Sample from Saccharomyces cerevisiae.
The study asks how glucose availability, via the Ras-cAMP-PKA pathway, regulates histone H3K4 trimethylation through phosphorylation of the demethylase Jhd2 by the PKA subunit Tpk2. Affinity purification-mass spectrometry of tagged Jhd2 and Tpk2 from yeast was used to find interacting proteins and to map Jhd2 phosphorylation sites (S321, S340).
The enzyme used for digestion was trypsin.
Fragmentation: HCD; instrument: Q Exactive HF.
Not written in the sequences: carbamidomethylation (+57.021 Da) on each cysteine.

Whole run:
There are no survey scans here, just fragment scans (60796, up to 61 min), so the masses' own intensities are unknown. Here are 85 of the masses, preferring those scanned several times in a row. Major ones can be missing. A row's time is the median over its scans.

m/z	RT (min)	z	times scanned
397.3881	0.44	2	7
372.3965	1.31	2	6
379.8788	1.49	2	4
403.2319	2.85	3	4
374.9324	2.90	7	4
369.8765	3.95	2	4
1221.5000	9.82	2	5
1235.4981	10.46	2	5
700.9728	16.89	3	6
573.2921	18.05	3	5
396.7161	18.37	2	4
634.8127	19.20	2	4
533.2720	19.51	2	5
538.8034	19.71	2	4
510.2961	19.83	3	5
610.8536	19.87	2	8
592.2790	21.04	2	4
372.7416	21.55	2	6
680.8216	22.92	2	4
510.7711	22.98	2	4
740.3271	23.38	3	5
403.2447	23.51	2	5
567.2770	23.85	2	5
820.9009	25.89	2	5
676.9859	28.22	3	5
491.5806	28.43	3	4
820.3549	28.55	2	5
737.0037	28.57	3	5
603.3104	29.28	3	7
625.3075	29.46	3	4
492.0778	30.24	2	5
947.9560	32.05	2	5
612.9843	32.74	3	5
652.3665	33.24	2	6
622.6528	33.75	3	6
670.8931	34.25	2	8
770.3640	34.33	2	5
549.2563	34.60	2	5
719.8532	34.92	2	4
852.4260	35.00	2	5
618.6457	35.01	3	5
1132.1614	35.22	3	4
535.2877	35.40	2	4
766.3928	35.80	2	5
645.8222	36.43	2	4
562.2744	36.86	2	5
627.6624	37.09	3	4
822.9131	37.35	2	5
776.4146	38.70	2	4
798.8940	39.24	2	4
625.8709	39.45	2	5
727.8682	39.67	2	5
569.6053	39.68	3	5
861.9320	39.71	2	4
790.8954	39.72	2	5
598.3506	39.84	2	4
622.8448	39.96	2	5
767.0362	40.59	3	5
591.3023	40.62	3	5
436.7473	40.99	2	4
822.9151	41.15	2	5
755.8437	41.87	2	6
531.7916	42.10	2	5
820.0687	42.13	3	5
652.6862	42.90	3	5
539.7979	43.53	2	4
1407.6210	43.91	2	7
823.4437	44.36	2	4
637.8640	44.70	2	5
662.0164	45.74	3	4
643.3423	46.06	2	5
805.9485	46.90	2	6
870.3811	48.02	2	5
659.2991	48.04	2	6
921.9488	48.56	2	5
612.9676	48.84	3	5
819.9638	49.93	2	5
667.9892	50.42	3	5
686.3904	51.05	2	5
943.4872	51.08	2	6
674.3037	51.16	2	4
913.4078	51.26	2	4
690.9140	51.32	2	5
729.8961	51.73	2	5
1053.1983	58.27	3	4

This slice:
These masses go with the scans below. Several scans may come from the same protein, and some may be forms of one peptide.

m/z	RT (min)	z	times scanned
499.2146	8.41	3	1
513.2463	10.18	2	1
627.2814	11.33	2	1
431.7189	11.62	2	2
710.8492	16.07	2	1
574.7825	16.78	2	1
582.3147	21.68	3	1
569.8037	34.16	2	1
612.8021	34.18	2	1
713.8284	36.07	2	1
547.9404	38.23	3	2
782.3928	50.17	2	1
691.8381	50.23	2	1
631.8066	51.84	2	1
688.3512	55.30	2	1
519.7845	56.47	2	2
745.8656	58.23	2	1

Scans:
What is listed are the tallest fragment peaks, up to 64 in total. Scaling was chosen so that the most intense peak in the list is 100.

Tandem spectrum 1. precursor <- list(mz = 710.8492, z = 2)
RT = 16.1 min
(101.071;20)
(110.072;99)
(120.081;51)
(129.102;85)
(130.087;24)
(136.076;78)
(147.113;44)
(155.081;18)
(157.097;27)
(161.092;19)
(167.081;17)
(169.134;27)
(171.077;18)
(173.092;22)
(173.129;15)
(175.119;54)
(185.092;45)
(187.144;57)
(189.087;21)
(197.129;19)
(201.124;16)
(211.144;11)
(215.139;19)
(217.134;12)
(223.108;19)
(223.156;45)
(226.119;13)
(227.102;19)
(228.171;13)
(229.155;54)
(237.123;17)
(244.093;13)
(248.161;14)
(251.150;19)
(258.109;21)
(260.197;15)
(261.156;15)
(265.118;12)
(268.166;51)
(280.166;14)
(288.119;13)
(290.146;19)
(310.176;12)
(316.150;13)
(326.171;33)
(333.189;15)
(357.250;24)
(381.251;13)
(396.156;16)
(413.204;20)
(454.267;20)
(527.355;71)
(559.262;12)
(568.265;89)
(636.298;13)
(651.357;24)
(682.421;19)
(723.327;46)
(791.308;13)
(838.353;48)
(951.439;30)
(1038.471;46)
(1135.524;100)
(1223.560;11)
Candidates:
#1 ATIPSLDSSSEASR | 99%
Ion assignments: 175.119 y1 | 333.189 y3 | 636.298 y6 | 723.327 y7 | 838.353 y8 | 951.439 y9 | 1038.471 y10 | 1135.524 y11 | 568.265 y11^2 | 173.092 b2 | 559.262 y11-18^2 | 155.081 b2-18 | 268.166 b3-18 | 288.119 internal SEA | 316.150 internal SLD | 413.204 internal PSLD

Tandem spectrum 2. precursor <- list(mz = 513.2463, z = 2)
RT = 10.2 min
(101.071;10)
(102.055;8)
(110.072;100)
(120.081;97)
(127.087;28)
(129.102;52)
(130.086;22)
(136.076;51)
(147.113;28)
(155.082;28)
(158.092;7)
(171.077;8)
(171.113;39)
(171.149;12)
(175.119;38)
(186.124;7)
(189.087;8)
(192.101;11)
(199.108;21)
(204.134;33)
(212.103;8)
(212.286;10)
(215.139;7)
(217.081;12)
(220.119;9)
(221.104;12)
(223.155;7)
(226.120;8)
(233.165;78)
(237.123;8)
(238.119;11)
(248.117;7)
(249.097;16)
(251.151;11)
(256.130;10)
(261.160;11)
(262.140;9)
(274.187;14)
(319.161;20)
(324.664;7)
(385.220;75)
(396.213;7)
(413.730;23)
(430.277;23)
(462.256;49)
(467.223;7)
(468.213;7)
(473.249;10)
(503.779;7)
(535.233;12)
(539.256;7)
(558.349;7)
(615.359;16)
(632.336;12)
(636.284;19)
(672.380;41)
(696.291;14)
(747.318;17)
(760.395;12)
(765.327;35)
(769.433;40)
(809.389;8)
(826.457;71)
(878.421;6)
Candidates:
#1 FIETSEDGK | 90%
Ion assignments: 147.113 y1 | 204.134 y2 | 319.161 y3 | 535.233 y5 | 636.284 y6 | 765.327 y7 | 261.160 b2 | 129.102 y1-18 | 130.086 y1-17 | 186.124 y2-18 | 747.318 y7-18 | 233.165 a2 | 102.055 Imm-E | 120.081 Imm-F

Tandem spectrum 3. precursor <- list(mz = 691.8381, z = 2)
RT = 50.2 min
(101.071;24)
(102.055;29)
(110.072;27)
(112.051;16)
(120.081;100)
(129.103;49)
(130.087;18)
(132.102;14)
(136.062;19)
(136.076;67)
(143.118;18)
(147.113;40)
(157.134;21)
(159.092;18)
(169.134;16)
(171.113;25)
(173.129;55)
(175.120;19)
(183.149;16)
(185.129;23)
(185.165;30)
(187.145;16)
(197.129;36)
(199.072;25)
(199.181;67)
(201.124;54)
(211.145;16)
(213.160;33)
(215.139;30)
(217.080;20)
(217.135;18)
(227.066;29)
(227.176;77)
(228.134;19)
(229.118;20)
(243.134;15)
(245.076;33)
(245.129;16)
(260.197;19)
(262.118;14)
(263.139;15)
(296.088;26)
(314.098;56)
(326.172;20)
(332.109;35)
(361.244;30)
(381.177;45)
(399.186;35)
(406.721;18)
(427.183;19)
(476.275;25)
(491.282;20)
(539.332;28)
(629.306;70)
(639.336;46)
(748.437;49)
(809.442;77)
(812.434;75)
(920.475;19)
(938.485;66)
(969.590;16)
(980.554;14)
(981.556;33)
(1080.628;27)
Candidates:
#1 EDSIEGIYDTLK | 99%
Ion assignments: 147.113 y1 | 260.197 y2 | 361.244 y3 | 476.275 y4 | 639.336 y5 | 809.442 y7 | 938.485 y8 | 245.076 b2 | 332.109 b3 | 129.103 y1-18 | 130.087 y1-17 | 920.475 y8-18 | 227.066 b2-18 | 314.098 b3-18 | 427.183 b4-18 | 102.055 a1 | 217.080 a2 | 136.076 Imm-Y

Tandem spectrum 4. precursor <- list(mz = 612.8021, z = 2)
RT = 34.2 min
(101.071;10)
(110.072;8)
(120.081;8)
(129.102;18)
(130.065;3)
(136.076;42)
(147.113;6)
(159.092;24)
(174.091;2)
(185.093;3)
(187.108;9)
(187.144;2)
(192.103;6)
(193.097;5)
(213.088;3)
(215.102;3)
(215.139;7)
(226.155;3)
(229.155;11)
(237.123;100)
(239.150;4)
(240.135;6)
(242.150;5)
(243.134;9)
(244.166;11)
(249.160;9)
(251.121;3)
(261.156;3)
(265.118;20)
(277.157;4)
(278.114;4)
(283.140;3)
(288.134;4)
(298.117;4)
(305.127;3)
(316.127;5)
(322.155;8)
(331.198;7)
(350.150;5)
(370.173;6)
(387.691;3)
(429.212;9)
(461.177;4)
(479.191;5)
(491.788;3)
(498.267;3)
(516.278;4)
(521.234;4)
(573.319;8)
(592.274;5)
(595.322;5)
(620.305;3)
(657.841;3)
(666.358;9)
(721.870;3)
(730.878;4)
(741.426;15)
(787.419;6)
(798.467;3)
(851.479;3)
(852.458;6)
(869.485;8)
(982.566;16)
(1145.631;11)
Candidates:
#1 DVYNIVMENK | 55%
Ion assignments: 147.113 y1 | 261.156 y2 | 521.234 y4 | 620.305 y5 | 215.102 b2 | 129.102 y1-18 | 187.108 a2 | 136.076 Imm-Y

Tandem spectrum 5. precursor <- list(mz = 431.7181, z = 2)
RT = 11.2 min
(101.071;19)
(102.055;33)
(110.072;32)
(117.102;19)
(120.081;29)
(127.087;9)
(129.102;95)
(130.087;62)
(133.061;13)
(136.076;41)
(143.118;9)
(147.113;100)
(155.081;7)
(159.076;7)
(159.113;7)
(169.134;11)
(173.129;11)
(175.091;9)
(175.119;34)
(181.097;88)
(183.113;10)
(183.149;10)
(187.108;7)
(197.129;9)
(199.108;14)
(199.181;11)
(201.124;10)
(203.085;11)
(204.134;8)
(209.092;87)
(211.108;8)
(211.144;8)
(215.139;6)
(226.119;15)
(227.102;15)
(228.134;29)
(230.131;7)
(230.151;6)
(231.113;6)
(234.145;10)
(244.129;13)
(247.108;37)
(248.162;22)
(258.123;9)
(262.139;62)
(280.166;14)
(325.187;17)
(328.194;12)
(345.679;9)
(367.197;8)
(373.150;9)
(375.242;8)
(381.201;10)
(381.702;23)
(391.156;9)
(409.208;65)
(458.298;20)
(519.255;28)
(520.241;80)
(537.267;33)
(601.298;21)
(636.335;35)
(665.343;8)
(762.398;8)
Candidates:
#1 EPVQFDK | 99%
Ion assignments: 147.113 y1 | 262.139 y2 | 409.208 y3 | 537.267 y4 | 636.335 y5 | 367.197 y6^2 | 227.102 b2 | 601.298 b5 | 129.102 y1-18 | 130.087 y1-17 | 244.129 y2-18 | 519.255 y4-18 | 520.241 y4-17 | 209.092 b2-18 | 102.055 a1 | 199.108 a2 | 169.134 internal PV-28 | 197.129 internal PV | 228.134 internal VQ | 325.187 internal PVQ | 101.071 Imm-Q | 120.081 Imm-F

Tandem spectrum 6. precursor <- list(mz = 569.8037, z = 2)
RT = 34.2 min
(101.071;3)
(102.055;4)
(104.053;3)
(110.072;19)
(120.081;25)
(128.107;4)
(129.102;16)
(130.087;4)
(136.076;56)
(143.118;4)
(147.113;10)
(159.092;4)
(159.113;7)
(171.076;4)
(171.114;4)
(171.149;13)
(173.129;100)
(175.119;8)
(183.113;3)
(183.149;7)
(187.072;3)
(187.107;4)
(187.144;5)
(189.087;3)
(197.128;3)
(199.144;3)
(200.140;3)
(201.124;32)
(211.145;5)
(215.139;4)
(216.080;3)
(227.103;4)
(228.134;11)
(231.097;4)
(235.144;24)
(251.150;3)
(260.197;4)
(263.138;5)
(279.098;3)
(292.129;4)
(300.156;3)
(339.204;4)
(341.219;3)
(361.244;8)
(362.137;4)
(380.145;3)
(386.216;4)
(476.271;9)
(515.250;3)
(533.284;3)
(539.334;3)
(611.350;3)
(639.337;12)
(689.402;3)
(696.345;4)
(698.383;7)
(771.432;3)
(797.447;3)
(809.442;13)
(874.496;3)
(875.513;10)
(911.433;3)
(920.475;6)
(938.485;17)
Against scan 3, this peptide measures about 244.07 Da lighter. The peaks in common include scan 3's y1, y2, y3, y4, y5, y7 and y8.
Candidates:
#1 SIEGIYDTLK | 99%
Ion assignments: 147.113 y1 | 260.197 y2 | 361.244 y3 | 476.271 y4 | 639.337 y5 | 809.442 y7 | 938.485 y8 | 201.124 b2 | 129.102 y1-18 | 130.087 y1-17 | 920.475 y8-18 | 183.113 b2-18 | 173.129 a2 | 143.118 internal GI-28 | 171.114 internal GI | 187.072 internal EG | 187.144 internal TL-28 | 197.128 internal TL-18 | 215.139 internal TL | 279.098 internal YD | 300.156 internal IEG | 362.137 internal YDT-18 | 380.145 internal YDT | 102.055 Imm-E | 136.076 Imm-Y

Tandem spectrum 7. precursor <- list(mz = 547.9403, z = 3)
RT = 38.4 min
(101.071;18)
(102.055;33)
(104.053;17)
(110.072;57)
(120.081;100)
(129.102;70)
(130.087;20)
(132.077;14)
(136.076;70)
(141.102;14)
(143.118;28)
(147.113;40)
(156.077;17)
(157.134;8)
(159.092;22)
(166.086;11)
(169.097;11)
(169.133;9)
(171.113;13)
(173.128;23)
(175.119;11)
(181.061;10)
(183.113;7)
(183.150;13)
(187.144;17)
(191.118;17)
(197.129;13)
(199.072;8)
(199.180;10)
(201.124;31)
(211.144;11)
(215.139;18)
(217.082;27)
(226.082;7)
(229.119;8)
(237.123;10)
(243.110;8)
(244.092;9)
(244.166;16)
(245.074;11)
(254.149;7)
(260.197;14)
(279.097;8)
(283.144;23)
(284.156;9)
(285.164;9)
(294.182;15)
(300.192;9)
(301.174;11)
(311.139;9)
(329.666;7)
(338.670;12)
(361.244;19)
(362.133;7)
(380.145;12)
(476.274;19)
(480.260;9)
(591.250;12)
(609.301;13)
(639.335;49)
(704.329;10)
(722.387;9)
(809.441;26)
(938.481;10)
Relative to scan 3, this peptide measures about 259.14 Da heavier. Shared peaks include that scan's y1, y2, y3, y4, y5, y7 and y8. Moved by the same mass: that scan's b3 to 591.250 (b5 here).
Candidates:
#1 MKEDSIEGIYDTLK | 99%
Ion assignments: 147.113 y1 | 260.197 y2 | 361.244 y3 | 476.274 y4 | 639.335 y5 | 809.441 y7 | 938.481 y8 | 591.250 b5 | 704.329 b6 | 129.102 y1-18 | 130.087 y1-17 | 362.133 internal YDT-18 | 380.145 internal YDT | 102.055 Imm-E | 104.053 Imm-M | 136.076 Imm-Y

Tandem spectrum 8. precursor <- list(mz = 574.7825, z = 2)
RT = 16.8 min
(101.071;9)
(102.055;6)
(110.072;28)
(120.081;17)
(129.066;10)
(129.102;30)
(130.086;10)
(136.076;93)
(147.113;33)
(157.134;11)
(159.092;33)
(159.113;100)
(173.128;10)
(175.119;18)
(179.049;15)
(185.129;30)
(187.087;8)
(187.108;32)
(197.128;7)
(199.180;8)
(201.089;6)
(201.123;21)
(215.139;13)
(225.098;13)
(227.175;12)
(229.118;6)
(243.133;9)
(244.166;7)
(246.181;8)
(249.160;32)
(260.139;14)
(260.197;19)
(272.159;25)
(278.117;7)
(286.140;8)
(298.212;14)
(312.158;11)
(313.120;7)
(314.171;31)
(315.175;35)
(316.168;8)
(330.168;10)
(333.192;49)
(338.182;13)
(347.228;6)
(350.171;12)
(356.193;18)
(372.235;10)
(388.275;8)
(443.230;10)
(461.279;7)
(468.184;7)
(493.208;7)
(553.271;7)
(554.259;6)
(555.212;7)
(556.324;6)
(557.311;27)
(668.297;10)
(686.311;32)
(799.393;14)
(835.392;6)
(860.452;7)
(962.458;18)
Candidates:
#1 SVYIDQSHSL | 99%
Ion assignments: 356.193 y3 | 443.230 y4 | 686.311 y6 | 799.393 y7 | 962.458 y8 | 187.108 b2 | 350.171 b3 | 201.123 y2-18 | 338.182 y3-18 | 553.271 y5-18 | 554.259 y5-17 | 668.297 y6-18 | 159.113 a2 | 468.184 internal DQSH | 101.071 Imm-Q | 110.072 Imm-H | 136.076 Imm-Y

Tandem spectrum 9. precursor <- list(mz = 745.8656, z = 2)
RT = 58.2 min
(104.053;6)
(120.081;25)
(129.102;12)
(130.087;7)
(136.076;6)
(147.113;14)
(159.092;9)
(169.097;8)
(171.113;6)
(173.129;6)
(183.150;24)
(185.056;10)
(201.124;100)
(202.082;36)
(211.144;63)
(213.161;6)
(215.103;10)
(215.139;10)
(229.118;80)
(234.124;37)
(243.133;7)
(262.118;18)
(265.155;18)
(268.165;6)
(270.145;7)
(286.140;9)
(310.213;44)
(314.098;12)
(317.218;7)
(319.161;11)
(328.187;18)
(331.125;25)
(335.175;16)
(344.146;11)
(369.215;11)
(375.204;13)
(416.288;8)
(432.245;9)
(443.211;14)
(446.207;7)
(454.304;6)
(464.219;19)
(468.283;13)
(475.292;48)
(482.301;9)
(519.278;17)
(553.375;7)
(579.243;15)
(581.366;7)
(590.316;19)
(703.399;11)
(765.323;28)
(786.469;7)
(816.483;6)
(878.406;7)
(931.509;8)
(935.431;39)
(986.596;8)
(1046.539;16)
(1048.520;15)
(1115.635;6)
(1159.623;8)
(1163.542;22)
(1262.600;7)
Candidates:
#1 DLVDLGIWDEGMK | 99%
Ion assignments: 147.113 y1 | 335.175 y3 | 464.219 y4 | 579.243 y5 | 765.323 y6 | 878.406 y7 | 935.431 y8 | 1048.520 y9 | 1163.542 y10 | 1262.600 y11 | 229.118 b2 | 328.187 b3 | 443.211 b4 | 129.102 y1-18 | 130.087 y1-17 | 446.207 y4-18 | 201.124 a2 | 286.140 internal DLG | 104.053 Imm-M | 159.092 Imm-W

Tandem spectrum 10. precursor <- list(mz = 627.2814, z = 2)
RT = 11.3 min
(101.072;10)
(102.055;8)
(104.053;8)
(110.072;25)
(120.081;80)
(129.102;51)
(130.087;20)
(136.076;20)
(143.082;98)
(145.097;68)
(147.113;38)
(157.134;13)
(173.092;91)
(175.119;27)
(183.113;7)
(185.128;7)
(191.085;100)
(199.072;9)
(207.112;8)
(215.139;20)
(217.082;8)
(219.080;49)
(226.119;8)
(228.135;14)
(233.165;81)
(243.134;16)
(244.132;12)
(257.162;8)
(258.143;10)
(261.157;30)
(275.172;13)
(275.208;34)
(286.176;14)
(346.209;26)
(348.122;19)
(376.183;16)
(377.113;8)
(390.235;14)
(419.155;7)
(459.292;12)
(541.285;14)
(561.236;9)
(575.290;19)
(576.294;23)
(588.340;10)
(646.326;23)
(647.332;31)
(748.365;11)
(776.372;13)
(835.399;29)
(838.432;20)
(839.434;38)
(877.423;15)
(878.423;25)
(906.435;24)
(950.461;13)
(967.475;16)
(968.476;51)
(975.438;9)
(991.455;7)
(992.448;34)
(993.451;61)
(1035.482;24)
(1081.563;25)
Candidates:
#1 SMEASCELAQK | 99%
Ion assignments: 147.113 y1 | 275.172 y2 | 346.209 y3 | 459.292 y4 | 588.340 y5 | 748.365 y6 | 835.399 y7 | 906.435 y8 | 1035.482 y9 | 219.080 b2 | 348.122 b3 | 419.155 b4 | 129.102 y1-18 | 130.087 y1-17 | 257.162 y2-18 | 258.143 y2-17 | 191.085 a2 | 377.113 internal SCE | 101.072 Imm-Q | 102.055 Imm-E | 104.053 Imm-M

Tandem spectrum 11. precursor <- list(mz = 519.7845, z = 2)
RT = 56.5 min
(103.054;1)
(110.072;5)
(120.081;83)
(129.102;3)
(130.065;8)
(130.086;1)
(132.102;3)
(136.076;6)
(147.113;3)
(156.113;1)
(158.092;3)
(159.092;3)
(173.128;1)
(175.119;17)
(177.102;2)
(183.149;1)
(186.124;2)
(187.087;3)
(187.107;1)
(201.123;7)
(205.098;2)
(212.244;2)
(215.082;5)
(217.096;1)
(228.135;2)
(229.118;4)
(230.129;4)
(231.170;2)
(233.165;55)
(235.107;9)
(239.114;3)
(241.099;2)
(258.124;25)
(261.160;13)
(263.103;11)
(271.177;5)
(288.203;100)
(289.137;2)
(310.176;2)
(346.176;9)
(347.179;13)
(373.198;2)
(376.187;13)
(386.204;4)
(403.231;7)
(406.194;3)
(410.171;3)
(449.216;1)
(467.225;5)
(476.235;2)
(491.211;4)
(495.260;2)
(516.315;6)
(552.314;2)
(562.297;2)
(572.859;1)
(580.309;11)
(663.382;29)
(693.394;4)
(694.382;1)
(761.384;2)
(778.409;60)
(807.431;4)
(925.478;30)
Candidates:
#1 IFDFIDIR | 99%
Ion assignments: 175.119 y1 | 288.203 y2 | 403.231 y3 | 516.315 y4 | 663.382 y5 | 778.409 y6 | 925.478 y7 | 261.160 b2 | 376.187 b3 | 158.092 y1-17 | 271.177 y2-17 | 386.204 y3-17 | 761.384 y6-17 | 233.165 a2 | 201.123 internal ID-28 | 229.118 internal ID | 235.107 internal FD-28 | 263.103 internal FD | 410.171 internal FDF | 491.211 internal DFID | 120.081 Imm-F

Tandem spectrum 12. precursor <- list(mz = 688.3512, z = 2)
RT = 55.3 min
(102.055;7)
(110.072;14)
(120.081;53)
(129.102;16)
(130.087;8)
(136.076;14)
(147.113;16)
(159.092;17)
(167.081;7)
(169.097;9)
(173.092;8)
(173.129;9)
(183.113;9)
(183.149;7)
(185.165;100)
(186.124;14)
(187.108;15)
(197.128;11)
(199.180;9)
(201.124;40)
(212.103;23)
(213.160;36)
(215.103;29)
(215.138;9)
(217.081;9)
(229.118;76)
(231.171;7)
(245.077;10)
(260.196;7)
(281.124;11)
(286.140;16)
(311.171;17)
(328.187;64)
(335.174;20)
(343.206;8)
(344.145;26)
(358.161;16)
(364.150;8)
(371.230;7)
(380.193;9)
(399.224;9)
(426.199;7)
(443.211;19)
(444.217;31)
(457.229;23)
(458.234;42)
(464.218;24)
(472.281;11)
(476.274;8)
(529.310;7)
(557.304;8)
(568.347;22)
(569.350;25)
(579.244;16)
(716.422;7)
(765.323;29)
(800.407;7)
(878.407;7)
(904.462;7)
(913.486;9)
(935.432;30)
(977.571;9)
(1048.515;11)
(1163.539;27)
Compared with scan 9, the neutral mass is about 115.03 Da lighter. Shared peaks include that scan's y3, y4, y5, y6, y7, y8, y9 and y10. Moved by the same mass: scan 9's b3 to 213.160 (b2 here), b4 to 328.187 (b3 here).
Candidates:
#1 LVDLGIWDEGMK | 99%
Ion assignments: 147.113 y1 | 335.174 y3 | 464.218 y4 | 579.244 y5 | 765.323 y6 | 878.407 y7 | 935.432 y8 | 1048.515 y9 | 1163.539 y10 | 213.160 b2 | 328.187 b3 | 129.102 y1-18 | 130.087 y1-17 | 185.165 a2 | 286.140 internal DLG | 399.224 internal DLGI | 102.055 Imm-E | 159.092 Imm-W

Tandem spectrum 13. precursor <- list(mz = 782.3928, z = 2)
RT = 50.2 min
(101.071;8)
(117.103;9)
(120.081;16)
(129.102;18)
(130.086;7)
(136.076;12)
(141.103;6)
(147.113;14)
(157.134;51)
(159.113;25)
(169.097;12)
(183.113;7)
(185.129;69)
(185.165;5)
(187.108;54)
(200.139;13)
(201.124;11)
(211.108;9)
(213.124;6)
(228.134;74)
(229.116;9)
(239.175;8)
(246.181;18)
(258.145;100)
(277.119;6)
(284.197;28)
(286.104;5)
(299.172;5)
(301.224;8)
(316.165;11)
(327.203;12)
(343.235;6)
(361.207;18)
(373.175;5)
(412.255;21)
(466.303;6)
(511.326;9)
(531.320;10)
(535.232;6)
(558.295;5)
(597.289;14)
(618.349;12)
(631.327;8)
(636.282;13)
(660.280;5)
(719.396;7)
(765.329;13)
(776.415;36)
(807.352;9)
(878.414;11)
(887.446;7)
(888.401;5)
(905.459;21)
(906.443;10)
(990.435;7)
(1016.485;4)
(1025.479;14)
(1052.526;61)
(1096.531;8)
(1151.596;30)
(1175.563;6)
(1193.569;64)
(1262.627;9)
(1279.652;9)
Against scan 2, this peptide measures about 538.29 Da heavier. Recurring here: scan 2's y1, y5, y6 and y7.
Candidates:
#1 SVALPAFIETSEDGK | 90%
Ion assignments: 147.113 y1 | 535.232 y5 | 636.282 y6 | 765.329 y7 | 878.414 y8 | 1025.479 y9 | 1193.569 y11 | 597.289 y11^2 | 187.108 b2 | 258.145 b3 | 129.102 y1-18 | 130.086 y1-17 | 1175.563 y11-18 | 169.097 b2-18 | 159.113 a2 | 284.197 internal VAL | 316.165 internal PAF | 558.295 internal PAFIE | 120.081 Imm-F

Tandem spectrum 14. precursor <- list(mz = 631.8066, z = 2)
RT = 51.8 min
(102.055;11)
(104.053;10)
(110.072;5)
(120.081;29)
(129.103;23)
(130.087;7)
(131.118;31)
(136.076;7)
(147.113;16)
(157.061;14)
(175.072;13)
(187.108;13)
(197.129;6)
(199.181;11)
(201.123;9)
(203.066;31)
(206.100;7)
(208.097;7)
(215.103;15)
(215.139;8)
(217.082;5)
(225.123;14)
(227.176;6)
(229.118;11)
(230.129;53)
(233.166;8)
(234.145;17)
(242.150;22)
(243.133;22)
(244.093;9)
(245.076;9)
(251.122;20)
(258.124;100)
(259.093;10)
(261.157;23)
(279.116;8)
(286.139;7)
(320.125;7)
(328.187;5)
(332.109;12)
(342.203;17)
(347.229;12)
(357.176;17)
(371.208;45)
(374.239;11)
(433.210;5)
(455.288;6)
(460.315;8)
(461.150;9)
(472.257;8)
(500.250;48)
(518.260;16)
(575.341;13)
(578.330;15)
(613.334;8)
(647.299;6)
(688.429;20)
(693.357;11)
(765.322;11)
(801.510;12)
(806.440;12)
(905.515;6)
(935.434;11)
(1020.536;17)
Against scan 12, this peptide measures about 113.09 Da lighter. The peaks in common include that scan's y1, y6 and y8. Shifted by that mass: that scan's b3 to 215.103 (b2 here).
Candidates:
#1 VDLGIWDEGMK | 65%
Ion assignments: 147.113 y1 | 765.322 y6 | 935.434 y8 | 215.103 b2 | 328.187 b3 | 129.103 y1-18 | 130.087 y1-17 | 187.108 a2 | 102.055 Imm-E | 104.053 Imm-M

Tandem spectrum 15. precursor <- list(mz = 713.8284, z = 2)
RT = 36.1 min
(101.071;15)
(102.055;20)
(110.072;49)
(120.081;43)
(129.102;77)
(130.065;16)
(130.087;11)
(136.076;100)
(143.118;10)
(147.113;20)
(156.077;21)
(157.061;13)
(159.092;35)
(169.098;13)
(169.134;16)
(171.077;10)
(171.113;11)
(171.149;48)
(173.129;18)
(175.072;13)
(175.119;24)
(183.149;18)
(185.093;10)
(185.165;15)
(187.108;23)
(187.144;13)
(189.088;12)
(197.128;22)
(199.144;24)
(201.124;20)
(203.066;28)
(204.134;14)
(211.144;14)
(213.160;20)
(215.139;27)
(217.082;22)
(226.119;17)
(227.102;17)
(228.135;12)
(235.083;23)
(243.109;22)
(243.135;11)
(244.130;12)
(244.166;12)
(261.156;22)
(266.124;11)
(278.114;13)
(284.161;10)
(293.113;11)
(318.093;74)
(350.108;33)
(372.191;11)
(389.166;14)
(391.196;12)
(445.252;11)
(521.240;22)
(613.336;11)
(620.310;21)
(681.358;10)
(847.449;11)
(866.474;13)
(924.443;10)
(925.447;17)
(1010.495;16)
Candidates:
#1 SDDVYNIVMENK | 99%
Ion assignments: 147.113 y1 | 261.156 y2 | 521.240 y4 | 620.310 y5 | 1010.495 y8 | 203.066 b2 | 318.093 b3 | 129.102 y1-18 | 130.087 y1-17 | 244.130 y2-17 | 372.191 y3-18 | 175.072 a2 | 391.196 internal YNI | 102.055 Imm-E | 136.076 Imm-Y

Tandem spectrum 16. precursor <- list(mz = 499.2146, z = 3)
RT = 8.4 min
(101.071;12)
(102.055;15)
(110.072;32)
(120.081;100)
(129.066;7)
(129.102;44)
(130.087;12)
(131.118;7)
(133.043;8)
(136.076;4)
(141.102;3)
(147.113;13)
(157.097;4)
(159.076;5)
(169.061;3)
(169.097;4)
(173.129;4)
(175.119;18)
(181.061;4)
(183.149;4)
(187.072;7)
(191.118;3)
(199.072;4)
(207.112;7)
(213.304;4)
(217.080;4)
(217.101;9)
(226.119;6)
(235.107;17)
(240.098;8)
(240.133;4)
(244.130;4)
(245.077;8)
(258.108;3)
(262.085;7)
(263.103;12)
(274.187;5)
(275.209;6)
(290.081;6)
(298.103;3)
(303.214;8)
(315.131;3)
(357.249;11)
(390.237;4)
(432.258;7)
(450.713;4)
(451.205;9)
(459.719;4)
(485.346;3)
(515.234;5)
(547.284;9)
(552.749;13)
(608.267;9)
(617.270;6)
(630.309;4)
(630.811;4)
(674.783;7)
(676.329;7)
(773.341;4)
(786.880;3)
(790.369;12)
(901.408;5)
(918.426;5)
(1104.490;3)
Candidates:
#1 FDEGEQNEDEKR | 99%
Ion assignments: 175.119 y1 | 303.214 y2 | 432.258 y3 | 547.284 y4 | 676.329 y5 | 790.369 y6 | 918.426 y7 | 459.719 y7^2 | 1104.490 y9 | 552.749 y9^2 | 617.270 y10^2 | 674.783 y11^2 | 263.103 b2 | 773.341 y6-17 | 901.408 y7-17 | 450.713 y7-18^2 | 451.205 y7-17^2 | 515.234 y8-18^2 | 608.267 y10-18^2 | 235.107 a2 | 159.076 internal EG-28 | 169.061 internal EG-18 | 187.072 internal EG | 217.080 internal DE-28 | 240.098 internal EQ-18 | 245.077 internal DE | 258.108 internal EQ | 315.131 internal GEQ | 101.071 Imm-Q | 102.055 Imm-E | 120.081 Imm-F

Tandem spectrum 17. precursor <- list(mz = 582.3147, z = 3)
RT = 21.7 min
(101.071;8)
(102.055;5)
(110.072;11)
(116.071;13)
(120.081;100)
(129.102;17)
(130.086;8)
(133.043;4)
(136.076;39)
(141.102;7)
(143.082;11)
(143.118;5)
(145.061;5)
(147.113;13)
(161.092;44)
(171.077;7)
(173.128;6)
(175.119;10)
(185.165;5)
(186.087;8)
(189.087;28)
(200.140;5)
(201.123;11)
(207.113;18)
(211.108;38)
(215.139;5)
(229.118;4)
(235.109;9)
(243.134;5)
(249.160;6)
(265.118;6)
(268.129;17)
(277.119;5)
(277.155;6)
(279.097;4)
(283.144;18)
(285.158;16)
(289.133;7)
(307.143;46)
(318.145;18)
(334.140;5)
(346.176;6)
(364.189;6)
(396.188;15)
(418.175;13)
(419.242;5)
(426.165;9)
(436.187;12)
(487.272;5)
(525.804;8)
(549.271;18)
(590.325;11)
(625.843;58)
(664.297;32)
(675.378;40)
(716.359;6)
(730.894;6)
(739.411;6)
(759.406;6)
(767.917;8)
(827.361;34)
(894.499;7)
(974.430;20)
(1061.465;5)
Candidates:
#1 IN[Ammonia-loss]GQVAERPQHLIMR | 70%
Ion assignments: 175.119 y1 | 419.242 y3 | 894.499 y7 | 525.804 y8^2 | 590.325 y9^2 | 625.843 y10^2 | 675.378 y11^2 | 739.411 y12^2 | 767.917 y13^2 | 211.108 b2 | 268.129 b3 | 396.188 b4 | 289.133 y2-17 | 730.894 y12-17^2 | 759.406 y13-17^2 | 549.271 b6-17 | 285.158 internal GQV | 101.071 Imm-Q | 102.055 Imm-E | 110.072 Imm-H

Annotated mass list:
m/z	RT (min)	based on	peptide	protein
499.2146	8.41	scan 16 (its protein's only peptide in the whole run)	FDEGEQNEDEKR	MPP6 (rests on one peptide)
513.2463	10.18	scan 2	FIETSEDGK	RNR1
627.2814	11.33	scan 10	SMEASCELAQK	RNR1
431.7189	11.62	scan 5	EPVQFDK	RNR1 (or a close relative)
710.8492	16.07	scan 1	ATIPSLDSSSEASR	RNR1
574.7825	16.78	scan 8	SVYIDQSHSL	RNR1
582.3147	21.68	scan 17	IN[Ammonia-loss]GQVAERPQHLIMR (uncertain)	RNR1, if the peptide is right
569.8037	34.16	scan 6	SIEGIYDTLK	RNR1 (or a close relative)
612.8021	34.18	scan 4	DVYNIVMENK (uncertain)	RNR1, if the peptide is right
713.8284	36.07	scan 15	SDDVYNIVMENK	RNR1
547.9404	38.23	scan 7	MKEDSIEGIYDTLK	RNR1
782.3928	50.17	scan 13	SVALPAFIETSEDGK	RNR1
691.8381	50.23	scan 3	EDSIEGIYDTLK	RNR1
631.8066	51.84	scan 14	VDLGIWDEGMK (uncertain)	RNR1, if the peptide is right
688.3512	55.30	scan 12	LVDLGIWDEGMK	RNR1
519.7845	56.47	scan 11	IFDFIDIR	RNR1
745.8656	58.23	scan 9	DLVDLGIWDEGMK	RNR1

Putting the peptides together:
- Scans 1, 2, 3, 5, 6, 7, 8, 9, 10, 11, 12, 13 and 15: 13 peptides of Ribonucleoside-diphosphate reductase large chain 1 (RNR1, P21524). These scans cover residues 11-17, 117-128, 223-236, 308-315, 447-461, 543-553, 648-660, 703-712 and 800-813 of its 888 residues. 2 of the peptides could also come from a close relative. Scans 4, 14 and 17 may belong here too.